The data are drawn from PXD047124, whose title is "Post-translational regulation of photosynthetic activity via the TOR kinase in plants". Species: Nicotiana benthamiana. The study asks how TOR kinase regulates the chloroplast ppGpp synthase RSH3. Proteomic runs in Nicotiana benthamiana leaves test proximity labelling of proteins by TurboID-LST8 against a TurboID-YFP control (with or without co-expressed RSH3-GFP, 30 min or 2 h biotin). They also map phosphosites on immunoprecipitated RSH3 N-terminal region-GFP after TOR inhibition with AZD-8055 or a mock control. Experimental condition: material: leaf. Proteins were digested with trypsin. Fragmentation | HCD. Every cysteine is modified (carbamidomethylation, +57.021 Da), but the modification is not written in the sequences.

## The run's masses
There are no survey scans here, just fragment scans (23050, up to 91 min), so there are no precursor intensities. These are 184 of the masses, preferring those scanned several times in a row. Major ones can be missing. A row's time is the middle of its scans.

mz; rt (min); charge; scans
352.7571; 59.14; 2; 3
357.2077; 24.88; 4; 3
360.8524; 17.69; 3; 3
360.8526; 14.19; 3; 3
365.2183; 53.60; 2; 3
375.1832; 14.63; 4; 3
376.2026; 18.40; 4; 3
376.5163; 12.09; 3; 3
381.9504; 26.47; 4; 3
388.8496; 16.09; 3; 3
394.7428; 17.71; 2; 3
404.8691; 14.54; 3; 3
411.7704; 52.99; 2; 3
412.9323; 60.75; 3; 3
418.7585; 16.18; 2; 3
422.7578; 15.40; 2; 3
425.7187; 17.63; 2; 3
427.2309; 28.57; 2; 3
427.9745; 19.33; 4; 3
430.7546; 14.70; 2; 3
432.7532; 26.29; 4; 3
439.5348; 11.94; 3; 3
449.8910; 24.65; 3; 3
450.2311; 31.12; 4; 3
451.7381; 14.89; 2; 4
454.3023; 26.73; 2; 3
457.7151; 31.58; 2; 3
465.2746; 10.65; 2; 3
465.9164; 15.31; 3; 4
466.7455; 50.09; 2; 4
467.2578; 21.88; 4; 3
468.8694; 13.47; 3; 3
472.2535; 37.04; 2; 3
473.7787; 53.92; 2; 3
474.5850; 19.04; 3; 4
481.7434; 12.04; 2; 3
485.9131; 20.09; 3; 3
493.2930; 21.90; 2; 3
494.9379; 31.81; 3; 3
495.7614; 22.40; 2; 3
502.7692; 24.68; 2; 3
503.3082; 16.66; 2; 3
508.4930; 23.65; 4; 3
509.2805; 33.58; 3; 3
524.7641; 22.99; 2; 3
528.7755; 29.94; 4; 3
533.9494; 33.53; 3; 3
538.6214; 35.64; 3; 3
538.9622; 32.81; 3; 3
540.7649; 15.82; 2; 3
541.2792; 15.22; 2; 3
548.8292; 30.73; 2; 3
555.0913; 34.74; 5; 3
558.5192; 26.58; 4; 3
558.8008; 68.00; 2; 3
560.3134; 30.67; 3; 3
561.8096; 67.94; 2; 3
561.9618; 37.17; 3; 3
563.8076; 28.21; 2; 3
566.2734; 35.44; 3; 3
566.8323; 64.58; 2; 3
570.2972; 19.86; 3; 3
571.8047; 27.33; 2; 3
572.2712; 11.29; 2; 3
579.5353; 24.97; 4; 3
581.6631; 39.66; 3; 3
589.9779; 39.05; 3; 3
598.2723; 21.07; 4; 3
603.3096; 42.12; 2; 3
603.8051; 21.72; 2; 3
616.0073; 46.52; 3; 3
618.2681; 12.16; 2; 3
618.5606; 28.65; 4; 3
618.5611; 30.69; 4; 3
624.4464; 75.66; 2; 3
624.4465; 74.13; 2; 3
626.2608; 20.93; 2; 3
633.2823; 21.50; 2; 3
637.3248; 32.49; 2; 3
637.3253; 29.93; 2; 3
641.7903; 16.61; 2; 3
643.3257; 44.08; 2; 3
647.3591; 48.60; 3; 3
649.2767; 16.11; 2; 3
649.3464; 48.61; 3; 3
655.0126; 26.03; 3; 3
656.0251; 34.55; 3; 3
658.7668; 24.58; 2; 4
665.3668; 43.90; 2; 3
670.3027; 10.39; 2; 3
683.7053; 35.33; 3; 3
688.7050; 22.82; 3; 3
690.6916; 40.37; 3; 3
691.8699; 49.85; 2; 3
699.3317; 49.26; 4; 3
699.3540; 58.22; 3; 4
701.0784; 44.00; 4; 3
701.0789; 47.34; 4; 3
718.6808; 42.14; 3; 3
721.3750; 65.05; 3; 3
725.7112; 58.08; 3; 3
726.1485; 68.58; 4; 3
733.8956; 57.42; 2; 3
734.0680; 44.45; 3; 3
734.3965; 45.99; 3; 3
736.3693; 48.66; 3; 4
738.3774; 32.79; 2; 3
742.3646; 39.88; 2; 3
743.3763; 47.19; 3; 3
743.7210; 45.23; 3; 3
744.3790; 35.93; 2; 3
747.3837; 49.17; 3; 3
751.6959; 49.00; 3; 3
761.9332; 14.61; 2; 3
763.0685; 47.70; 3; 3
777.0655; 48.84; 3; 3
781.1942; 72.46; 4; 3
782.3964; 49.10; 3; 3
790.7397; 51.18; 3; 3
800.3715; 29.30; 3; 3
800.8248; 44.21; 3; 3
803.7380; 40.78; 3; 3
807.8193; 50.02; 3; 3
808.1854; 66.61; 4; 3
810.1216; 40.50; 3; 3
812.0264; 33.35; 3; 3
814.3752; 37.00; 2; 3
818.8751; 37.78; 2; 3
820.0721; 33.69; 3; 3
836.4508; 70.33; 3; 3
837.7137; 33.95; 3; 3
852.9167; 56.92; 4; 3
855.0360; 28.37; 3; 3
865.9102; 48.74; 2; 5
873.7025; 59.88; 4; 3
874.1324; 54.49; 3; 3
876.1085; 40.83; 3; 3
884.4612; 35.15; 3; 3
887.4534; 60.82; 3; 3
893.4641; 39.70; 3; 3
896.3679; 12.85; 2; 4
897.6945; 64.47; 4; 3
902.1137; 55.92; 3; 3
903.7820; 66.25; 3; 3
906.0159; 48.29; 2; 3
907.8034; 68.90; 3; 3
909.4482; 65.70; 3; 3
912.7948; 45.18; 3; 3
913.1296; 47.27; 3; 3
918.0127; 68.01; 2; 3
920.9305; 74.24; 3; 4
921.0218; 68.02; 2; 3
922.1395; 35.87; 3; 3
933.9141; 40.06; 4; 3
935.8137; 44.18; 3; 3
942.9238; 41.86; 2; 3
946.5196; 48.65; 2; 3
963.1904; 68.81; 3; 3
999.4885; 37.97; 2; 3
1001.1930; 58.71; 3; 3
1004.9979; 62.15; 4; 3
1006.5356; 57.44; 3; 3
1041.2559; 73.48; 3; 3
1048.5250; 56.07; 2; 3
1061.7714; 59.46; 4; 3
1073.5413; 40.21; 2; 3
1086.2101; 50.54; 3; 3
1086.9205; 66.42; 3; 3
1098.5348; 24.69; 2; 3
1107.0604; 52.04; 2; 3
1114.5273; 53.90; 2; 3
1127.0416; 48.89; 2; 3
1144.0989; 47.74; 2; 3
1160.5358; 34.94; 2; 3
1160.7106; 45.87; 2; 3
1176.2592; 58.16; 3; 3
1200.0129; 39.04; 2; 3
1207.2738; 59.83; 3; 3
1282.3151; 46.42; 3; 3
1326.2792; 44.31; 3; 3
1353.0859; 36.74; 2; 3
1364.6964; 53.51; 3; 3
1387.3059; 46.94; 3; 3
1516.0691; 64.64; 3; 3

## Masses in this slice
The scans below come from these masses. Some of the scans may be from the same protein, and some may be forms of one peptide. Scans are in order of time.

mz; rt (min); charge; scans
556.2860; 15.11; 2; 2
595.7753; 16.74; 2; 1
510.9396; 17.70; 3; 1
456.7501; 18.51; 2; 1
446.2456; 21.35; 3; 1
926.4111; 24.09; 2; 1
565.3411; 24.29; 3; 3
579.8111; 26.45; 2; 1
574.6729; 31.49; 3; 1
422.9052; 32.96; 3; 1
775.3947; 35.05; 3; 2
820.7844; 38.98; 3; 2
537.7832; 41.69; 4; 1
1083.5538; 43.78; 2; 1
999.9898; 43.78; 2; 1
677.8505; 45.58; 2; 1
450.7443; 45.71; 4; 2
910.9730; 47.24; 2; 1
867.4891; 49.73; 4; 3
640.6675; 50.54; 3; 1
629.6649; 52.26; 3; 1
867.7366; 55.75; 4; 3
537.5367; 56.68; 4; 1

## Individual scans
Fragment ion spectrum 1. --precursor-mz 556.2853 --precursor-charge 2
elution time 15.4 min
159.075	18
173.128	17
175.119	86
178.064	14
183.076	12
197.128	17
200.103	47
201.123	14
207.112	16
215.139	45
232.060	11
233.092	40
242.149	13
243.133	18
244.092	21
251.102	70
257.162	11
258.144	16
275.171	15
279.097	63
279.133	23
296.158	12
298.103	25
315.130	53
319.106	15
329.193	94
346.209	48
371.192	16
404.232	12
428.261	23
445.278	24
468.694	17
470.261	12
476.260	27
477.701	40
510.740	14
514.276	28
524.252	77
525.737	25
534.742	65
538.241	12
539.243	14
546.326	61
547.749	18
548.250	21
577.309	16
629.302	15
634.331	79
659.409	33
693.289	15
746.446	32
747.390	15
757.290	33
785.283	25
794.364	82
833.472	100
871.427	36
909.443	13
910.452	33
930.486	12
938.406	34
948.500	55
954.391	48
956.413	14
Ranking:
1. YDSSITVAQK 99%
Source protein: Endoglucanase (LOC104215840, A0A1U7VCG3, Nicotiana sylvestris)
Fragment ions:
- 251.102: a2
- 257.162: y2-H2O
- 258.144: y2-NH3
- 275.171: y2
- 279.097: b2
- 346.209: y3
- 445.278: y4
- 546.326: y5
- 659.409: y6
- 746.446: y7
- 833.472: y8
- 930.486: y9-H2O
- 948.500: y9
Probably mixed in: SACCGTGPFR (2+, m/z 556.73): b2 159.075, y1 175.119, b3 319.106, y4 476.260, y5 577.309, y6 634.331, y7 794.364, y8 954.391

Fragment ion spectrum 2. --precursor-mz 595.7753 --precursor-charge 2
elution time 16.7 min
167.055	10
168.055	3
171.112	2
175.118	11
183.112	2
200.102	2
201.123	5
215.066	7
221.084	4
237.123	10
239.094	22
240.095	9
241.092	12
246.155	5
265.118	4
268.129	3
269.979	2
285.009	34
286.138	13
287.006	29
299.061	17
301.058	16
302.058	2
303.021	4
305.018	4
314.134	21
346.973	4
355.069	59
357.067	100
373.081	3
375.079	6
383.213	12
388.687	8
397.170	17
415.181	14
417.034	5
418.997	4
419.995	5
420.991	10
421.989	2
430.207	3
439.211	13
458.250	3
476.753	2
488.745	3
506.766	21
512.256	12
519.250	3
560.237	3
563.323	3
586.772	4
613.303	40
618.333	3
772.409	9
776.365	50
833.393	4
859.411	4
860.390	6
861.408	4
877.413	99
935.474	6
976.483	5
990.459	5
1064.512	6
Ranking:
1. (+27.99)-DAVTYTEHAR 85%
2. other 15%
Source protein: Histone H4 (LOC104249611, A0A1U7Z0C3, Nicotiana sylvestris)
Fragment ions:
- 171.112: int AV
- 175.118: y1
- 183.112: int VT-H2O
- 201.123: int VT
- 215.066: b2
- 237.123: int TY-CO
- 246.155: y2
- 265.118: int TY
- 286.138: a3
- 314.134: b3
- 383.213: y3
- 388.687: y6 2+
- 397.170: b4-H2O
- 415.181: b4
- 430.207: y7-H2O 2+
- 439.211: y7 2+
- 488.745: y8 2+
- 512.256: y4
- 560.237: b5-H2O
- 586.772: precursor-H2O 2+
- 613.303: y5
- 776.365: y6
- 859.411: y7-H2O
- 860.390: y7-NH3
- 877.413: y7
- 976.483: y8

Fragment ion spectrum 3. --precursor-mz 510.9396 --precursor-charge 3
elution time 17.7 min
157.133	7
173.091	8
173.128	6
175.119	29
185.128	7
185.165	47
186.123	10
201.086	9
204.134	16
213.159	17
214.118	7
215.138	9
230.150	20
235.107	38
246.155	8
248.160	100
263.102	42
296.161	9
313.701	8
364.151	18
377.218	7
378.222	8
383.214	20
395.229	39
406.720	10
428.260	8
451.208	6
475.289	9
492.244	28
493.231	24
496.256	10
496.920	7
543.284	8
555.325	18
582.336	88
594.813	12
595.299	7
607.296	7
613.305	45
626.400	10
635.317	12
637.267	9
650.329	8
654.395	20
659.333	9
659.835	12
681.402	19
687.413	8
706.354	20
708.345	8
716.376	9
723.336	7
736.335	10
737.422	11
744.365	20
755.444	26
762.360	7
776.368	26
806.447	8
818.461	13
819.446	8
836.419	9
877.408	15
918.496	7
Against scan 2, the neutral mass is about 340.26 Da heavier. Shared peaks include scan 2's y1, y2, y3, y5, y6 and y7. Shifted by that mass: that scan's b2 to 555.325 (b5 here), b3 to 654.395 (b6 here), b4 to 755.444 (b7 here).
Ranking:
1. VIRDAVTYTEHAR 99%
Source protein: Histone H4 (LOC104249611, A0A1U7Z0C3, Nicotiana sylvestris)
Fragment ions:
- 175.119: y1
- 185.165: a2
- 213.159: b2
- 246.155: y2
- 378.222: b7 2+
- 383.214: y3
- 555.325: b5
- 595.299: y5-H2O
- 613.305: y5
- 626.400: a6
- 654.395: b6
- 659.835: y11 2+
- 716.376: y12 2+
- 737.422: b7-H2O
- 755.444: b7
- 776.368: y6
- 877.408: y7
- 918.496: b8

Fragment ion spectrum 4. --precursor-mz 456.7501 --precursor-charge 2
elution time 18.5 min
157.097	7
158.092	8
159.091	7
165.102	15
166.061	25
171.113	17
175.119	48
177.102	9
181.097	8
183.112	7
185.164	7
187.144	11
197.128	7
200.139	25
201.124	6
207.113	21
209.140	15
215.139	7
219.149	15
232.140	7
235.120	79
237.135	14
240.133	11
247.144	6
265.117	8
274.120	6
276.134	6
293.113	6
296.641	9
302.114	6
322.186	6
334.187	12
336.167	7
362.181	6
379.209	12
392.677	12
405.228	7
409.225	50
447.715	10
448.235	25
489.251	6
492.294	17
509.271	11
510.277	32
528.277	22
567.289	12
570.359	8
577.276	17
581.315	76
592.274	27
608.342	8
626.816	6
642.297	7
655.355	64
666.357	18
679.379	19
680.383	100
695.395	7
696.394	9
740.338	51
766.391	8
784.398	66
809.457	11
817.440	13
Ranking:
1. KEYLFGR 99%
Source protein: Xyloglucan endotransglucosylase/hydrolase (LOC104216637, A0A1U7VAI7, Nicotiana sylvestris)
Fragment ions:
- 158.092: y1-NH3
- 175.119: y1
- 232.140: y2
- 240.133: b2-H2O
- 362.181: y3-NH3
- 379.209: y3
- 448.235: precursor-NH3 2+
- 492.294: y4
- 655.355: y5
- 766.391: y6-H2O
- 784.398: y6

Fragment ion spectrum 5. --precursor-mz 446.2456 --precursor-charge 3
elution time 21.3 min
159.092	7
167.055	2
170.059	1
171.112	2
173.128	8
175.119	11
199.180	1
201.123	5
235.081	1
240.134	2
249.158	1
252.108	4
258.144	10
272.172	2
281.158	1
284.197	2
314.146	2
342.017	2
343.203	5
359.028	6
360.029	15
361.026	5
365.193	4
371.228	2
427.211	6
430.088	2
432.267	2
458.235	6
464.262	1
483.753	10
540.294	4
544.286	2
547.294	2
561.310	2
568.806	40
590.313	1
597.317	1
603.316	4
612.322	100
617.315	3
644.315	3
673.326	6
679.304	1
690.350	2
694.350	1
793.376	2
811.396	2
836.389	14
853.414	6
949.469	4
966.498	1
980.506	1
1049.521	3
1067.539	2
Ranking:
1. ISGLIYEETRGV 90%
Source protein: Histone H4 (LOC104249611, A0A1U7Z0C3, Nicotiana sylvestris)
Fragment ions:
- 173.128: a2
- 201.123: b2
- 240.134: b3-H2O
- 258.144: b3
- 281.158: y5 2+
- 371.228: b4
- 427.211: y7 2+
- 432.267: y4
- 483.753: y8 2+
- 540.294: y9 2+
- 561.310: y5
- 568.806: y10 2+
- 603.316: y11-H2O 2+
- 612.322: y11 2+
- 673.326: y6-NH3
- 690.350: y6
- 836.389: y7-NH3
- 853.414: y7
- 949.469: y8-NH3
- 966.498: y8

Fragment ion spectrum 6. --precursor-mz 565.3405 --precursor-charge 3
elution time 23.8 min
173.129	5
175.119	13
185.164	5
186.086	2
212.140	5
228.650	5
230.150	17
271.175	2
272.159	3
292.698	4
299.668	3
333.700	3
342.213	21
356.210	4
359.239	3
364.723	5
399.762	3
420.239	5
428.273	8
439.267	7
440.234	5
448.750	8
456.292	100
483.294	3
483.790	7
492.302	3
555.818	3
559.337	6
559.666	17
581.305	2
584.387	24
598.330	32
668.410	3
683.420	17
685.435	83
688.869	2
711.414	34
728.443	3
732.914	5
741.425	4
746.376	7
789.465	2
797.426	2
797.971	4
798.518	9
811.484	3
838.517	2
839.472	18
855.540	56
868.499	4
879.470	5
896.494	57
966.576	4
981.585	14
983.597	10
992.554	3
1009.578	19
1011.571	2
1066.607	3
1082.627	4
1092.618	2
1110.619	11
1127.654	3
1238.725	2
Ranking:
1. VLRDNIQGITKPAIR 99%
Source protein: Histone H4 (LOC104249611, A0A1U7Z0C3, Nicotiana sylvestris)
Fragment ions:
- 175.119: y1
- 185.164: a2
- 186.086: int QG
- 212.140: int TK-H2O
- 228.650: y4 2+
- 230.150: int TK
- 271.175: y2-NH3
- 272.159: int GIT
- 292.698: y5 2+
- 299.668: b5 2+
- 342.213: y3-NH3
- 356.210: b6 2+
- 359.239: y3
- 399.762: y7 2+
- 420.239: b7 2+
- 428.273: y8 2+
- 439.267: y4-NH3
- 440.234: b8-NH3 2+
- 448.750: b8 2+
- 456.292: y4
- 483.294: y9-H2O 2+
- 483.790: y9-NH3 2+
- 492.302: y9 2+
- 555.818: b10 2+
- 559.337: precursor-H2O 3+
- 559.666: precursor-NH3 3+
- 581.305: b5-NH3
- 584.387: y5
- 598.330: b5
- 668.410: y6-NH3
- 683.420: a6
- 685.435: y6
- 711.414: b6
- 732.914: y13-NH3 2+
- 741.425: y13 2+
- 789.465: y14-NH3 2+
- 797.971: y14 2+
- 798.518: y7
- 838.517: y8-NH3
- 839.472: b7
- 855.540: y8
- 868.499: a8
- 879.470: b8-NH3
- 896.494: b8
- 966.576: y9-NH3
- 981.585: a9
- 983.597: y9
- 992.554: b9-NH3
- 1009.578: b9
- 1082.627: a10
- 1092.618: b10-H2O
- 1110.619: b10
- 1238.725: b11

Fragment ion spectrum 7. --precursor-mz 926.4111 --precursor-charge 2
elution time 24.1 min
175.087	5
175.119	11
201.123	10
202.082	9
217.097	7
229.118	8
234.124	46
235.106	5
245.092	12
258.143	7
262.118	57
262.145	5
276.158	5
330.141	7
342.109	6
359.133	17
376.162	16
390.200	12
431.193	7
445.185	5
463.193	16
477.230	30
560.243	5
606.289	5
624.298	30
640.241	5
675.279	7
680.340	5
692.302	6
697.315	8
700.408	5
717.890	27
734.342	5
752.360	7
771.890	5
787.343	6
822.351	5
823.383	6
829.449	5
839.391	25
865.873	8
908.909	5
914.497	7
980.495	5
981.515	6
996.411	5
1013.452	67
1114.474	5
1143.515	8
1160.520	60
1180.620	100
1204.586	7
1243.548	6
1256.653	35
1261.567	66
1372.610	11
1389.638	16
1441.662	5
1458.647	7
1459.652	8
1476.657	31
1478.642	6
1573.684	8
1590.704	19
Ranking:
1. NFNSQTFSSSQFSNEK 99%
Source protein: Xyloglucan endotransglucosylase/hydrolase (LOC104216637, A0A1U7VAI7, Nicotiana sylvestris)
Fragment ions:
- 202.082: int NS
- 217.097: int FS-H2O
- 234.124: a2
- 235.106: int FS
- 245.092: b2-NH3
- 258.143: y2-H2O
- 262.118: b2
- 276.158: y2
- 330.141: int NSQ
- 359.133: b3-NH3
- 376.162: b3
- 390.200: y3
- 445.185: b4-H2O
- 463.193: b4
- 477.230: y4
- 606.289: y5-H2O
- 624.298: y5
- 675.279: b6-NH3
- 692.302: b6
- 734.342: y6-H2O
- 752.360: y6
- 787.343: y14-NH3 2+
- 822.351: b7-NH3
- 839.391: y7
- 996.411: b9-NH3
- 1160.520: y10
- 1243.548: y11-H2O
- 1261.567: y11
- 1372.610: y12-NH3
- 1389.638: y12
- 1458.647: y13-H2O
- 1459.652: y13-H2O 13C
- 1476.657: y13
- 1573.684: y14-NH3
- 1590.704: y14

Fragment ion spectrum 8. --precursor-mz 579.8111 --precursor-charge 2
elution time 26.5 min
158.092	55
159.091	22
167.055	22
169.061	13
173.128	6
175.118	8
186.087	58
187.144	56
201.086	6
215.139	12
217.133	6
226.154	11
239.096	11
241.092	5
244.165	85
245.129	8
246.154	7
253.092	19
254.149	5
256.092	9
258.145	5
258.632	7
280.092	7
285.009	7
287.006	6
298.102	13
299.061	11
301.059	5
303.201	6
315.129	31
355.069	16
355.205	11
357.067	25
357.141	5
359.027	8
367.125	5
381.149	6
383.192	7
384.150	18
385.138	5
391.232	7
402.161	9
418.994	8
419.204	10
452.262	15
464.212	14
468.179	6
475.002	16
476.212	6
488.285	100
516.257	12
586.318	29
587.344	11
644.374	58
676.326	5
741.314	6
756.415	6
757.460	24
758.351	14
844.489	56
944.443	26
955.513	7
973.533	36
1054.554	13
Ranking:
1. NAESIGVPFPK 99%
Source protein: Xyloglucan endotransglucosylase/hydrolase (LOC104216637, A0A1U7VAI7, Nicotiana sylvestris)
Fragment ions:
- 158.092: a2
- 169.061: b2-NH3
- 186.087: b2
- 201.086: int AE
- 217.133: int PF-CO
- 226.154: y2-H2O
- 244.165: y2
- 245.129: int PF
- 254.149: int GVP
- 258.145: int SIG
- 298.102: b3-NH3
- 315.129: b3
- 384.150: b4-H2O
- 385.138: b4-NH3
- 391.232: y3
- 402.161: b4
- 488.285: y4
- 644.374: y6
- 757.460: y7
- 844.489: y8
- 955.513: y9-H2O
- 973.533: y9

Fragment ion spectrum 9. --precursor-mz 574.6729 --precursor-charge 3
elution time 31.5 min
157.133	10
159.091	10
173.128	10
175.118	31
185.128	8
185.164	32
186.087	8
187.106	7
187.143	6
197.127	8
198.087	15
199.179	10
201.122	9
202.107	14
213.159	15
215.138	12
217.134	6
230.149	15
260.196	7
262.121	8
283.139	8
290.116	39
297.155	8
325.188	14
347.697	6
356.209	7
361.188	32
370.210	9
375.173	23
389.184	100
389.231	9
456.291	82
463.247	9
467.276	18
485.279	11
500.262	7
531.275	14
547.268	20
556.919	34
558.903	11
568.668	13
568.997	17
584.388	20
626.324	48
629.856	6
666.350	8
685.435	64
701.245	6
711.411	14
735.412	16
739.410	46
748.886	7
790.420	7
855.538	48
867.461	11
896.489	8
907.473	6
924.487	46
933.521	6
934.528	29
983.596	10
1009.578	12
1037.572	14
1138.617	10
Against scan 6, the neutral mass is about 28.00 Da heavier. The peaks in common include that scan's y1, y4, y5, y6, y8 and y9. Moved by the same mass, divided by the ion's charge: that scan's b5 to 626.324, b6 to 739.410, b6 2+ to 370.210, b7 to 867.461, b8 to 924.487.
Ranking:
1. (+27.99)-VLRDNIQGITKPAIR 50%
2. other 50%
Source protein: Histone H4 (LOC104249611, A0A1U7Z0C3, Nicotiana sylvestris), if the peptide is right
Fragment ions:
- 157.133: int AI-CO
- 175.118: y1
- 185.128: int AI
- 186.087: int QG
- 187.143: int IT-CO
- 197.127: int IT-H2O
- 213.159: a2
- 215.138: int IT
- 230.149: int TK
- 370.210: b6 2+
- 456.291: y4
- 568.668: precursor-H2O 3+
- 568.997: precursor-NH3 3+
- 584.388: y5
- 626.324: b5
- 685.435: y6
- 711.411: a6
- 739.410: b6
- 855.538: y8
- 867.461: b7
- 896.489: a8
- 924.487: b8
- 983.596: y9
- 1009.578: a9
- 1037.572: b9
- 1138.617: b10

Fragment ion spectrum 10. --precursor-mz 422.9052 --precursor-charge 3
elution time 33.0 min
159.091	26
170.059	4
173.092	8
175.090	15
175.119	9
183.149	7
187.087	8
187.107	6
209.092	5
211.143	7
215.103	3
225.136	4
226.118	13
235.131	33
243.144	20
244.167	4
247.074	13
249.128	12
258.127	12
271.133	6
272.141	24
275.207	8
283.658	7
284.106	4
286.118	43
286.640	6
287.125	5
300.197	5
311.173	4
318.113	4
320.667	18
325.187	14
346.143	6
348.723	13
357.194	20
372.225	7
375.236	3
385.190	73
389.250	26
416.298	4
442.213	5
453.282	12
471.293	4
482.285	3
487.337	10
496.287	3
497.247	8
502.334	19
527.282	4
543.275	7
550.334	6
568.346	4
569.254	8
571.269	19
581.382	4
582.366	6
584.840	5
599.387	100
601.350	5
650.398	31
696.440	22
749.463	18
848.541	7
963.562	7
Ranking:
1. TAMDVVYALKR 90%
Source protein: Histone H4 (LOC104249611, A0A1U7Z0C3, Nicotiana sylvestris)
Fragment ions:
- 173.092: b2
- 175.119: y1
- 244.167: y4 2+
- 286.118: b3-H2O
- 375.236: y6 2+
- 416.298: y3
- 482.285: y8 2+
- 487.337: y4
- 650.398: y5
- 749.463: y6
- 848.541: y7
- 963.562: y8

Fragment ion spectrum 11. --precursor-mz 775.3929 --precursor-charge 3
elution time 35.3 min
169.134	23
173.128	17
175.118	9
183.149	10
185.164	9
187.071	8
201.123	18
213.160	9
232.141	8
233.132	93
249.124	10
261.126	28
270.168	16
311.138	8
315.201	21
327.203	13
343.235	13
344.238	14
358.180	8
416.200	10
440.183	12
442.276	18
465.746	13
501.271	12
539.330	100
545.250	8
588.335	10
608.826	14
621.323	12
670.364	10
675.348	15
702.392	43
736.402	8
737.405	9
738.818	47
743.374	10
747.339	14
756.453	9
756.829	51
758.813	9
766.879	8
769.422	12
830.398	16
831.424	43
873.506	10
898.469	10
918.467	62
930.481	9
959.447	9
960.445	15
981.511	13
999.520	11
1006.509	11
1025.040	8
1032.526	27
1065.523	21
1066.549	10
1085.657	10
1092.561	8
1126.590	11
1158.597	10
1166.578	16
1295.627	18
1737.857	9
Ranking:
1. M(+15.99)IPTKPM(+15.99)VVETFSEYPPLGR 99%
Source protein: Elongation factor 1-alpha (P43643, Nicotiana tabacum)
Fragment ions:
- 175.118: y1
- 232.141: y2
- 233.132: a2
- 249.124: int TF
- 261.126: b2
- 270.168: y5 2+
- 327.203: int PTK
- 358.180: b3
- 442.276: y4
- 465.746: b8 2+
- 539.330: y5
- 621.323: b11-H2O 2+
- 702.392: y6
- 918.467: y8
- 930.481: b8
- 1032.526: y18 2+
- 1065.523: y9
- 1158.597: b10
- 1166.578: y10
- 1295.627: y11
- 1737.857: y15

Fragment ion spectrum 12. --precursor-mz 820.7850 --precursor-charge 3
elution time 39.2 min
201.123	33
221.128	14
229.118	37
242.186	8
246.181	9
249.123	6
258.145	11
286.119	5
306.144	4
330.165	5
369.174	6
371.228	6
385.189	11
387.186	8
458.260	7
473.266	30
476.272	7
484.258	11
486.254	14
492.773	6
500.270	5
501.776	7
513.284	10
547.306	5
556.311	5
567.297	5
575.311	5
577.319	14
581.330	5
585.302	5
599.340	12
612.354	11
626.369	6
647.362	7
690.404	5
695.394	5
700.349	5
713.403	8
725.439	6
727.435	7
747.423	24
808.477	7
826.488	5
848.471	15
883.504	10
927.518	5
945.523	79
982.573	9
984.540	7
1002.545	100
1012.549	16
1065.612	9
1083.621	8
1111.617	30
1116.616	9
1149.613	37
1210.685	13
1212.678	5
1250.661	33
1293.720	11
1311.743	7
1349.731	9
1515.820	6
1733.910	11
Ranking:
1. VETGVLKPGMVVTFGPTGLTTEVK 99%
Source protein: Elongation factor 1-alpha (P43643, Nicotiana tabacum)
Fragment ions:
- 201.123: a2
- 221.128: int TF-CO
- 229.118: b2
- 242.186: int LK
- 246.181: y2
- 249.123: int TF
- 258.145: int TGV
- 286.119: int PGM
- 306.144: int TFG
- 330.165: b3
- 369.174: b4-H2O
- 371.228: int TGVL
- 385.189: int PGMV
- 387.186: b4
- 458.260: y4-H2O
- 473.266: y9 2+
- 476.272: y4
- 484.258: int PGMVV
- 486.254: b5
- 492.773: y10-H2O 2+
- 501.776: y10 2+
- 547.306: b11-H2O 2+
- 556.311: b11 2+
- 575.311: y11 2+
- 577.319: y5
- 581.330: b6-H2O
- 585.302: int PGMVVT
- 599.340: b6
- 647.362: b13-H2O 2+
- 690.404: y6
- 727.435: b7
- 747.423: y7
- 848.471: y8
- 927.518: y9-H2O
- 945.523: y9
- 984.540: y10-H2O
- 1002.545: y10
- 1012.549: b10
- 1083.621: a11
- 1111.617: b11
- 1116.616: y22 2+
- 1149.613: y11
- 1210.685: b12
- 1250.661: y12
- 1293.720: b13-H2O
- 1311.743: b13
- 1349.731: y13
- 1515.820: b15
- 1733.910: y17

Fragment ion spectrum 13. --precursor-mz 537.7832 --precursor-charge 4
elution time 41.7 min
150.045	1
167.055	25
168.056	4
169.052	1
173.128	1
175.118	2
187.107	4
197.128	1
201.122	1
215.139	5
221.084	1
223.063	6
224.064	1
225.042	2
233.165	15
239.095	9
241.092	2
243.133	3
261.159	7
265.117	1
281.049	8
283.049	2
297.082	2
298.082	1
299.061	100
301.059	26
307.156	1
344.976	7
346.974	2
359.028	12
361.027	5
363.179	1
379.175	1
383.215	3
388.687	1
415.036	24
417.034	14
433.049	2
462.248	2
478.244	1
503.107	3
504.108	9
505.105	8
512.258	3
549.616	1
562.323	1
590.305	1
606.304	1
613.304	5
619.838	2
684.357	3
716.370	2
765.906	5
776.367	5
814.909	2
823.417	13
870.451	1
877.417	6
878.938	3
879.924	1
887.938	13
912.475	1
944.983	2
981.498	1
Relative to scan 3, the neutral mass is about 617.31 Da heavier. The peaks in common include that scan's y1, y3, y5, y6, y7 and y12 2+.
Ranking:
1. IFLEN(+0.98)VIRDAVTYTEHAR 99%
Source protein: Histone H4 (LOC104249611, A0A1U7Z0C3, Nicotiana sylvestris)
Fragment ions:
- 175.118: y1
- 233.165: a2
- 261.159: b2
- 307.156: y5 2+
- 383.215: y3
- 388.687: y6 2+
- 512.258: y4
- 613.304: y5
- 716.370: y12 2+
- 765.906: y13 2+
- 776.367: y6
- 814.909: y14-NH3 2+
- 823.417: y14 2+
- 877.417: y7
- 878.938: y15-H2O 2+
- 887.938: y15 2+

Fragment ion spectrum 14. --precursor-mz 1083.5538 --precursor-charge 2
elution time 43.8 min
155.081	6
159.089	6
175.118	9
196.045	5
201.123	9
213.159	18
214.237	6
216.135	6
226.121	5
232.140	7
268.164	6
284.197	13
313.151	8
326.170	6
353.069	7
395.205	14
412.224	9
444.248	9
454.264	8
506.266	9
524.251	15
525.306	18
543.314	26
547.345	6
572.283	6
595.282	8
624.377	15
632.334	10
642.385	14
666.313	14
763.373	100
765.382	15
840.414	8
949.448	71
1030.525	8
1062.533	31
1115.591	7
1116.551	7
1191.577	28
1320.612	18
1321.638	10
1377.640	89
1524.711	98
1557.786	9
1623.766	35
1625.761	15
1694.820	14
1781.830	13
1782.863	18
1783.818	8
Ranking:
1. VLATSAVFGEEIWPAAEYGR 90%
Source protein: Uncharacterized protein LOC104236674 (LOC104236674, A0A1U7XA29, Nicotiana sylvestris)
Fragment ions:
- 159.089: Imm-W
- 175.118: y1
- 213.159: b2
- 232.140: y2
- 284.197: b3
- 395.205: y3
- 454.264: b5-H2O
- 524.251: y4
- 525.306: b6-H2O
- 543.314: b6
- 595.282: y5
- 624.377: b7-H2O
- 642.385: b7
- 666.313: y6
- 763.373: y7
- 949.448: y8
- 1062.533: y9
- 1191.577: y10
- 1320.612: y11
- 1377.640: y12
- 1524.711: y13
- 1623.766: y14
- 1694.820: y15
- 1781.830: y16

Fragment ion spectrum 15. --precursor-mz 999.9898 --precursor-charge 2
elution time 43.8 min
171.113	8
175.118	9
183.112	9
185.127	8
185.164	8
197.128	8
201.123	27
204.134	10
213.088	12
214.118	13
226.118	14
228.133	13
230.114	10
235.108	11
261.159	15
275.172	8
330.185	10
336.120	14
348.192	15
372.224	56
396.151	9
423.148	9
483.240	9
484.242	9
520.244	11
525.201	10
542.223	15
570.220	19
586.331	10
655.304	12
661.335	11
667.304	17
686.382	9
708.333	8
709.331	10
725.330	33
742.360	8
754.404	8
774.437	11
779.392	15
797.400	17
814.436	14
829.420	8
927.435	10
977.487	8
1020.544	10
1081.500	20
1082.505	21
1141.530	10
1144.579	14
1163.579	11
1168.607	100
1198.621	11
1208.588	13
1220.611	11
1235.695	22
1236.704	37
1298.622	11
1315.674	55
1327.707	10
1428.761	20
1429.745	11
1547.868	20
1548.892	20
Ranking:
1. YGDSFIFPAWQNSLPAGK via the M+1 peak 99%
Source protein: Endoglucanase (LOC104215840, A0A1U7VCG3, Nicotiana sylvestris)
Fragment ions:
- 204.134: y2
- 226.118: int PAG
- 275.172: y3
- 336.120: b3
- 348.192: int SFI
- 372.224: y4
- 423.148: b4
- 542.223: a5
- 570.220: b5
- 686.382: y7
- 814.436: y8
- 927.435: b8
- 1168.607: y11
- 1315.674: y12
- 1428.761: y13

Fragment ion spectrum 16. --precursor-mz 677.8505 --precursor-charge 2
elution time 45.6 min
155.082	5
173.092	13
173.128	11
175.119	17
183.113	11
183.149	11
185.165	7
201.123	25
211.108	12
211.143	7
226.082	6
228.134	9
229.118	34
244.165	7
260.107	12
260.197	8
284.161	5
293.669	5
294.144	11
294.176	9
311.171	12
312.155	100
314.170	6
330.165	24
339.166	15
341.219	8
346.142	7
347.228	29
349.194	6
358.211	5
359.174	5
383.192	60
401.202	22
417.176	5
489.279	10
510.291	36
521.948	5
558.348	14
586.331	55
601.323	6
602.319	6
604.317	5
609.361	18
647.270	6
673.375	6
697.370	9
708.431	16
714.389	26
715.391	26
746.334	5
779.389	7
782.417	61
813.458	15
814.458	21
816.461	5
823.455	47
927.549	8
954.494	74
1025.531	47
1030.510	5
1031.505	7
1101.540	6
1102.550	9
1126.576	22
Ranking:
1. (+27.99)-TVTAMDVVYSLK 85%
2. other 15%
Source protein: a variant or close relative of Histone H4 (LOC104249611, A0A1U7Z0C3, Nicotiana sylvestris)
Fragment ions:
- 155.082: int TA-H2O
- 173.092: int TA
- 201.123: a2
- 211.108: b2-H2O
- 229.118: b2
- 260.197: y2
- 312.155: b3-H2O
- 314.170: int DVV
- 330.165: b3
- 346.142: int MDV
- 347.228: y3
- 383.192: b4-H2O
- 401.202: b4
- 417.176: int AMDV
- 510.291: y4
- 604.317: y11-H2O 2+
- 609.361: y5
- 647.270: b6
- 708.431: y6
- 746.334: b7
- 823.455: y7
- 954.494: y8
- 1025.531: y9
- 1126.576: y10

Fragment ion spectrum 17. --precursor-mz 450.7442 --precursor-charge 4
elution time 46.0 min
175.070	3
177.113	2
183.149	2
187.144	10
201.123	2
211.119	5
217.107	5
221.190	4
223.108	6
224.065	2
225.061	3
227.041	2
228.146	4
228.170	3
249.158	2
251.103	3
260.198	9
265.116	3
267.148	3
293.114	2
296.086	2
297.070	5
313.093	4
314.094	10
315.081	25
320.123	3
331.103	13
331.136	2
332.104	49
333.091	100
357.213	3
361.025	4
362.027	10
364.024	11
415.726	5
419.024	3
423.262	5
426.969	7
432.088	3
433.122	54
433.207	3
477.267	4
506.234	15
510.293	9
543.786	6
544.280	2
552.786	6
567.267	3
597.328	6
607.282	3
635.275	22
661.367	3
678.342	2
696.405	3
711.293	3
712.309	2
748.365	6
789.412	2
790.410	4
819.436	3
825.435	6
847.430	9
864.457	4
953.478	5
Ranking:
1. ARYDEIVKEVSSYLK 99%
Source protein: Elongation factor 1-alpha (P43643, Nicotiana tabacum)
Fragment ions:
- 211.119: b2-NH3
- 228.146: b2
- 260.198: y2
- 357.213: int VKE
- 423.262: y3
- 477.267: y8 2+
- 506.234: b4
- 510.293: y4
- 543.786: b9-H2O 2+
- 544.280: b9-NH3 2+
- 552.786: b9 2+
- 597.328: y5
- 607.282: a5
- 635.275: b5
- 696.405: y6
- 748.365: b6
- 819.436: a7
- 825.435: y7
- 847.430: b7

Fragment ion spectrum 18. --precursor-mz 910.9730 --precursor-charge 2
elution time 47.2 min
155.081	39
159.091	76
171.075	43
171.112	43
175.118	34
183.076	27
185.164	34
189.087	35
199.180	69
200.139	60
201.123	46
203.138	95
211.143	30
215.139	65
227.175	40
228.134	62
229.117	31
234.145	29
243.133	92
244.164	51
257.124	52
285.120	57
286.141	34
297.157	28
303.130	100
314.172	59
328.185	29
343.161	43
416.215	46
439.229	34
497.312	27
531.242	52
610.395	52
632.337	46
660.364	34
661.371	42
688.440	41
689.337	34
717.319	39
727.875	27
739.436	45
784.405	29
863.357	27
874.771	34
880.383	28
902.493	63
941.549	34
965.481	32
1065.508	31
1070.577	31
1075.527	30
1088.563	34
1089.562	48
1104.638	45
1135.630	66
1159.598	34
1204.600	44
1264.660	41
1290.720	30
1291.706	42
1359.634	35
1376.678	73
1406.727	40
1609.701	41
Ranking:
1. STNLDWYKGPTLLEAL 99%
Source protein: Elongation factor 1-alpha (P43643, Nicotiana tabacum)
Fragment ions:
- 159.091: Imm-W
- 171.075: b2-H2O
- 189.087: b2
- 203.138: y2
- 285.120: b3-H2O
- 303.130: b3
- 314.172: y3-H2O
- 343.161: int NLD
- 416.215: b4
- 531.242: b5
- 717.319: b6
- 863.357: b7-NH3
- 880.383: b7
- 941.549: y9
- 1065.508: b9
- 1104.638: y10
- 1290.720: y11
- 1359.634: b12-NH3
- 1376.678: b12

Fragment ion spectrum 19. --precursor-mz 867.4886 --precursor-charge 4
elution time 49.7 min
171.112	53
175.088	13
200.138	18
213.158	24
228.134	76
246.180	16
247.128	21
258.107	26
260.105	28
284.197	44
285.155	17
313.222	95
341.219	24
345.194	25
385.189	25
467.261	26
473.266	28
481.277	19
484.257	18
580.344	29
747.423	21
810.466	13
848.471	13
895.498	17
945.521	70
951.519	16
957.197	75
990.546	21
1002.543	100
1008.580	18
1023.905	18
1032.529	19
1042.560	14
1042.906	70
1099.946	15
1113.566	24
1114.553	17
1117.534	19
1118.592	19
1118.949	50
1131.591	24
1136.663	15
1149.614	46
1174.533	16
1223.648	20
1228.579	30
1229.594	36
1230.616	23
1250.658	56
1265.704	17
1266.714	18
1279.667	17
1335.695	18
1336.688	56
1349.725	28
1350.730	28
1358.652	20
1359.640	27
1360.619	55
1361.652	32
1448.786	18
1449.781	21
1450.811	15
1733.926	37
Relative to scan 12, this peptide measures about 1006.59 Da heavier. Recurring here: that scan's y8, y9, y9 2+, y10, y11, y12, y13 and y17.
Ranking:
1. IGGIGTVPVGRVETGVLKPGMVVTFGPTGLTTEVK 90%
Source protein: Elongation factor 1-alpha (P43643, Nicotiana tabacum)
Fragment ions:
- 171.112: b2
- 200.138: a3
- 213.158: int VL
- 228.134: b3
- 246.180: y2
- 285.155: int GGIG
- 313.222: a4
- 341.219: b4
- 385.189: int PGMV
- 473.266: y9 2+
- 481.277: b6-H2O
- 484.257: int PGMVV
- 580.344: b7-H2O
- 747.423: y7
- 848.471: y8
- 945.521: y9
- 957.197: y28 3+
- 1002.543: y10
- 1023.905: y30 3+
- 1042.906: y31 3+
- 1131.591: y11-H2O
- 1149.614: y11
- 1250.658: y12
- 1349.725: y13
- 1350.730: y13 13C
- 1448.786: y14
- 1449.781: y14 13C
- 1733.926: y17

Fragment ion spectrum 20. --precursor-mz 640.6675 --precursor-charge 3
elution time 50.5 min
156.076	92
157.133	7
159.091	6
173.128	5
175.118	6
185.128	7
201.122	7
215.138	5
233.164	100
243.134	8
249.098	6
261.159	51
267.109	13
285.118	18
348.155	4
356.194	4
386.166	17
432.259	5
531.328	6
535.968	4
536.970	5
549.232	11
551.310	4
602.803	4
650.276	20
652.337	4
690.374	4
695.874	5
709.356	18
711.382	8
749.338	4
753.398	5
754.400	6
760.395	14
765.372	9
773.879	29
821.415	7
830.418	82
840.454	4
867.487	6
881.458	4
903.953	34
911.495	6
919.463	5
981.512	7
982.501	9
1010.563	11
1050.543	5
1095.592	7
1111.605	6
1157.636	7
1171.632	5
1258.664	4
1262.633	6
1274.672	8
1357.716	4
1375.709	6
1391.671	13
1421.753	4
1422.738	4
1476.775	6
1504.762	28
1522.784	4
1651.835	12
Compared with scan 13, the neutral mass is about 228.12 Da lighter. Shared peaks include that scan's b2. Moved by the same mass, divided by the ion's charge: that scan's y14 2+ to 709.356 (y12 2+ here), y15 2+ to 773.879 (y13 2+ here).
Ranking:
1. IFLENVIRDAVTYTEH 99%
Source protein: Histone H4 (LOC104249611, A0A1U7Z0C3, Nicotiana sylvestris)
Fragment ions:
- 156.076: y1
- 173.128: int VT-CO
- 201.122: int VT
- 215.138: int LE-CO
- 233.164: a2
- 243.134: int LE
- 261.159: b2
- 267.109: y2-H2O
- 285.118: y2
- 386.166: y3
- 549.232: y4
- 602.803: y10 2+
- 650.276: y5
- 652.337: y11 2+
- 709.356: y12 2+
- 749.338: y6
- 773.879: y13 2+
- 821.415: y14-H2O 2+
- 830.418: y14 2+
- 903.953: y15 2+

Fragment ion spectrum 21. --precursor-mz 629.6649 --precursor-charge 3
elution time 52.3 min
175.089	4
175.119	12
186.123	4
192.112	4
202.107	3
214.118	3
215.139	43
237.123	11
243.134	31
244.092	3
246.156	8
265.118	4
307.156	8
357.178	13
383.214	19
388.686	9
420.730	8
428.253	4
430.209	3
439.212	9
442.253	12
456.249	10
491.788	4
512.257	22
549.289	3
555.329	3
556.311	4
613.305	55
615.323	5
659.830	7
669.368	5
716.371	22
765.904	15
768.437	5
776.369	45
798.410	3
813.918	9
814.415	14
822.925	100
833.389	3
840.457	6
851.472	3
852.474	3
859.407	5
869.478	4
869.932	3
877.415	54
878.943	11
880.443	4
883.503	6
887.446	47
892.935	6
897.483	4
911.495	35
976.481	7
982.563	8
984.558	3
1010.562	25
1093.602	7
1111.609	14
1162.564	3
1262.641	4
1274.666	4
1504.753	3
Compared with scan 3, the neutral mass is about 356.18 Da heavier. Shared peaks include that scan's y1, y2, y3, y5, y6, y7, y11 2+ and y12 2+. Shifted by that mass, divided by the ion's charge: scan 3's b5 to 911.495 (b8 here), b6 to 1010.562 (b9 here), b7 to 1111.609 (b10 here), b7 2+ to 556.311 (b10 2+ here), b8 to 1274.666 (b11 here).
Ranking:
1. LENVIRDAVTYTEHAR 99%
Source protein: Histone H4 (LOC104249611, A0A1U7Z0C3, Nicotiana sylvestris)
Fragment ions:
- 175.119: y1
- 186.123: int NV-CO
- 192.112: y3 2+
- 214.118: int NV
- 215.139: a2
- 237.123: int TY-CO
- 243.134: b2
- 244.092: int EN
- 246.156: y2
- 265.118: int TY
- 307.156: y5 2+
- 357.178: b3
- 383.214: y3
- 388.686: y6 2+
- 420.730: b7 2+
- 428.253: a4
- 430.209: y7-H2O 2+
- 439.212: y7 2+
- 456.249: b4
- 512.257: y4
- 556.311: b10 2+
- 613.305: y5
- 659.830: y11 2+
- 716.371: y12 2+
- 765.904: y13 2+
- 776.369: y6
- 813.918: y14-H2O 2+
- 814.415: y14-NH3 2+
- 822.925: y14 2+
- 840.457: b7
- 859.407: y7-H2O
- 877.415: y7
- 883.503: a8
- 887.446: y15 2+
- 911.495: b8
- 976.481: y8
- 982.563: a9
- 1010.562: b9
- 1093.602: b10-H2O
- 1111.609: b10
- 1274.666: b11
- 1504.753: b13

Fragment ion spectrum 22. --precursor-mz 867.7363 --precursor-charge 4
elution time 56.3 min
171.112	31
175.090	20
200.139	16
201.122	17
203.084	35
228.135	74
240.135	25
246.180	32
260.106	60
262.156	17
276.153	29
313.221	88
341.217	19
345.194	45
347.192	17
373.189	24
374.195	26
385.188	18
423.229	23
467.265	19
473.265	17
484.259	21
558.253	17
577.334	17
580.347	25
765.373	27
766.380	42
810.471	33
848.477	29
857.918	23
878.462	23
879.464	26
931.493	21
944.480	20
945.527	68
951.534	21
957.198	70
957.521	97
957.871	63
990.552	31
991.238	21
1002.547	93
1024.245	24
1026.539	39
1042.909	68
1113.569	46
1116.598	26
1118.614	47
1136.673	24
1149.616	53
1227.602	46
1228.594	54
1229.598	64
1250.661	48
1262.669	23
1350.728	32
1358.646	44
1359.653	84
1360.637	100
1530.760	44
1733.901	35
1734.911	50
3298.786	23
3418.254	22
Ranking:
1. IGGIGTVPVGR(+0.98)VETGVLKPGMVVTFGPTGLTTEVK 30%
2. IGGIGTVPVGRVETGVLKPGMVVTFGPTGLTTEVK via the M+1 peak 10%
3. other 60%
Deamidation and a 13C precursor both add about 1 Da.
Source protein: Elongation factor 1-alpha (P43643, Nicotiana tabacum), if the peptide is right
Fragment ions for the leading candidate:
- 171.112: b2
- 200.139: a3
- 228.135: b3
- 246.180: y2
- 313.221: a4
- 341.217: b4
- 385.188: int PGMV
- 473.265: y9 2+
- 484.259: int PGMVV
- 580.347: b7-H2O
- 848.477: y8
- 931.493: y18 2+
- 945.527: y9
- 957.521: y28 3+
- 990.552: y29 3+
- 1002.547: y10
- 1024.245: y30 3+
- 1116.598: y22 2+
- 1149.616: y11
- 1250.661: y12
- 1733.901: y17
- 1734.911: y17 13C

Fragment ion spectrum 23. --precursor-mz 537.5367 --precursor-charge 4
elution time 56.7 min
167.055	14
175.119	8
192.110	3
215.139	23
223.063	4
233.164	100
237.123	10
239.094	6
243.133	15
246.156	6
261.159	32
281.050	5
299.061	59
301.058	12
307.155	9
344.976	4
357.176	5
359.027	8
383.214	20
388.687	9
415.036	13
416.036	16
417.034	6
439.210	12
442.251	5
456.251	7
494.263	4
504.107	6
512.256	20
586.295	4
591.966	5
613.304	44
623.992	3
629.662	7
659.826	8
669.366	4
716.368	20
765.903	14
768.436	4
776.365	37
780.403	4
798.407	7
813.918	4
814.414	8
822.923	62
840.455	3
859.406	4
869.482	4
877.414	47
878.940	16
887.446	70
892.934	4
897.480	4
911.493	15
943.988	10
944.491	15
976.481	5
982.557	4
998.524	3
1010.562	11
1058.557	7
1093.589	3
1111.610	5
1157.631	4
Relative to scan 13, the neutral mass is about 0.99 Da lighter. Shared peaks include that scan's y4, y5, y5 2+, y6, y6 2+, y7, y12 2+ and y13 2+. Shifted by that mass, divided by the ion's charge: that scan's y14 2+ to 822.923, y15 2+ to 887.446.
Ranking:
1. IFLENVIRDAVTYTEHAR 99%
Source protein: Histone H4 (LOC104249611, A0A1U7Z0C3, Nicotiana sylvestris)
Fragment ions:
- 175.119: y1
- 192.110: y3 2+
- 215.139: int LE-CO
- 233.164: a2
- 243.133: int LE
- 246.156: y2
- 261.159: b2
- 307.155: y5 2+
- 357.176: int LEN
- 383.214: y3
- 388.687: y6 2+
- 439.210: y7 2+
- 512.256: y4
- 591.966: y15 3+
- 613.304: y5
- 629.662: y16 3+
- 659.826: y11 2+
- 716.368: y12 2+
- 765.903: y13 2+
- 776.365: y6
- 813.918: y14-H2O 2+
- 814.414: y14-NH3 2+
- 822.923: y14 2+
- 859.406: y7-H2O
- 877.414: y7
- 887.446: y15 2+
- 943.988: y16 2+
- 944.491: y16 2+ 13C
- 976.481: y8

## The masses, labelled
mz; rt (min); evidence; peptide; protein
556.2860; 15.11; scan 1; YDSSITVAQK; Endoglucanase (A0A1U7VCG3)
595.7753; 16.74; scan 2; (+27.99)-DAVTYTEHAR; Histone H4 (A0A1U7Z0C3)
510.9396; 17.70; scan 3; VIRDAVTYTEHAR; Histone H4 (A0A1U7Z0C3)
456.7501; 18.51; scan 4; KEYLFGR; Xyloglucan endotransglucosylase/hydrolase (A0A1U7VAI7)
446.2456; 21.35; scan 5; ISGLIYEETRGV; Histone H4 (A0A1U7Z0C3)
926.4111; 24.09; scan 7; NFNSQTFSSSQFSNEK; Xyloglucan endotransglucosylase/hydrolase (A0A1U7VAI7)
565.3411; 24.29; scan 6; VLRDNIQGITKPAIR; Histone H4 (A0A1U7Z0C3)
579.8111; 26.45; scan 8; NAESIGVPFPK; Xyloglucan endotransglucosylase/hydrolase (A0A1U7VAI7)
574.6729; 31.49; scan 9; (+27.99)-VLRDNIQGITKPAIR (uncertain); Histone H4 (A0A1U7Z0C3), if the peptide is right
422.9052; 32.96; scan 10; TAMDVVYALKR; Histone H4 (A0A1U7Z0C3)
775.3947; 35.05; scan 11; M(+15.99)IPTKPM(+15.99)VVETFSEYPPLGR; Elongation factor 1-alpha (P43643)
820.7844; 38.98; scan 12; VETGVLKPGMVVTFGPTGLTTEVK; Elongation factor 1-alpha (P43643)
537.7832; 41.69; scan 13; IFLEN(+0.98)VIRDAVTYTEHAR; Histone H4 (A0A1U7Z0C3)
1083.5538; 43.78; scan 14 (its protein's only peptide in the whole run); VLATSAVFGEEIWPAAEYGR; Uncharacterized protein LOC104236674 (A0A1U7XA29) (rests on one peptide)
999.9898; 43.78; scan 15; YGDSFIFPAWQNSLPAGK via the M+1 peak; Endoglucanase (A0A1U7VCG3)
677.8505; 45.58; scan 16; (+27.99)-TVTAMDVVYSLK; a variant or close relative of Histone H4 (A0A1U7Z0C3)
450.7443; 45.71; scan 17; ARYDEIVKEVSSYLK; Elongation factor 1-alpha (P43643)
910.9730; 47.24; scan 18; STNLDWYKGPTLLEAL; Elongation factor 1-alpha (P43643)
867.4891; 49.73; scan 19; IGGIGTVPVGRVETGVLKPGMVVTFGPTGLTTEVK; Elongation factor 1-alpha (P43643)
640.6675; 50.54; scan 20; IFLENVIRDAVTYTEH; Histone H4 (A0A1U7Z0C3)
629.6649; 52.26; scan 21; LENVIRDAVTYTEHAR; Histone H4 (A0A1U7Z0C3)
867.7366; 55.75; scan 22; IGGIGTVPVGR(+0.98)VETGVLKPGMVVTFGPTGLTTEVK (only a guess); Elongation factor 1-alpha (P43643), if the peptide is right
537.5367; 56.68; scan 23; IFLENVIRDAVTYTEHAR; Histone H4 (A0A1U7Z0C3)

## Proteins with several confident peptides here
- Scans 1 and 15: 2 peptides of Endoglucanase (LOC104215840, A0A1U7VCG3, Nicotiana sylvestris). These scans cover residues 214-223 and 584-601 of its 624 residues.
- Scans 2, 3, 5, 6, 10, 13, 16, 20, 21 and 23: 9 peptides of Histone H4 (LOC104249611, A0A1U7Z0C3, Nicotiana sylvestris) or of its close relatives. Scan 9 may belong here too.
- Scans 4, 7 and 8: 3 peptides of Xyloglucan endotransglucosylase/hydrolase (LOC104216637, A0A1U7VAI7, Nicotiana sylvestris). These scans cover residues 62-68, 166-176 and 214-229 of its 273 residues.
- Scans 11, 12, 17, 18 and 19: 5 peptides of Elongation factor 1-alpha (P43643, Nicotiana tabacum). These scans cover residues 165-179, 205-220, 244-278 and 392-411 of its 447 residues. Scan 22 may belong here too.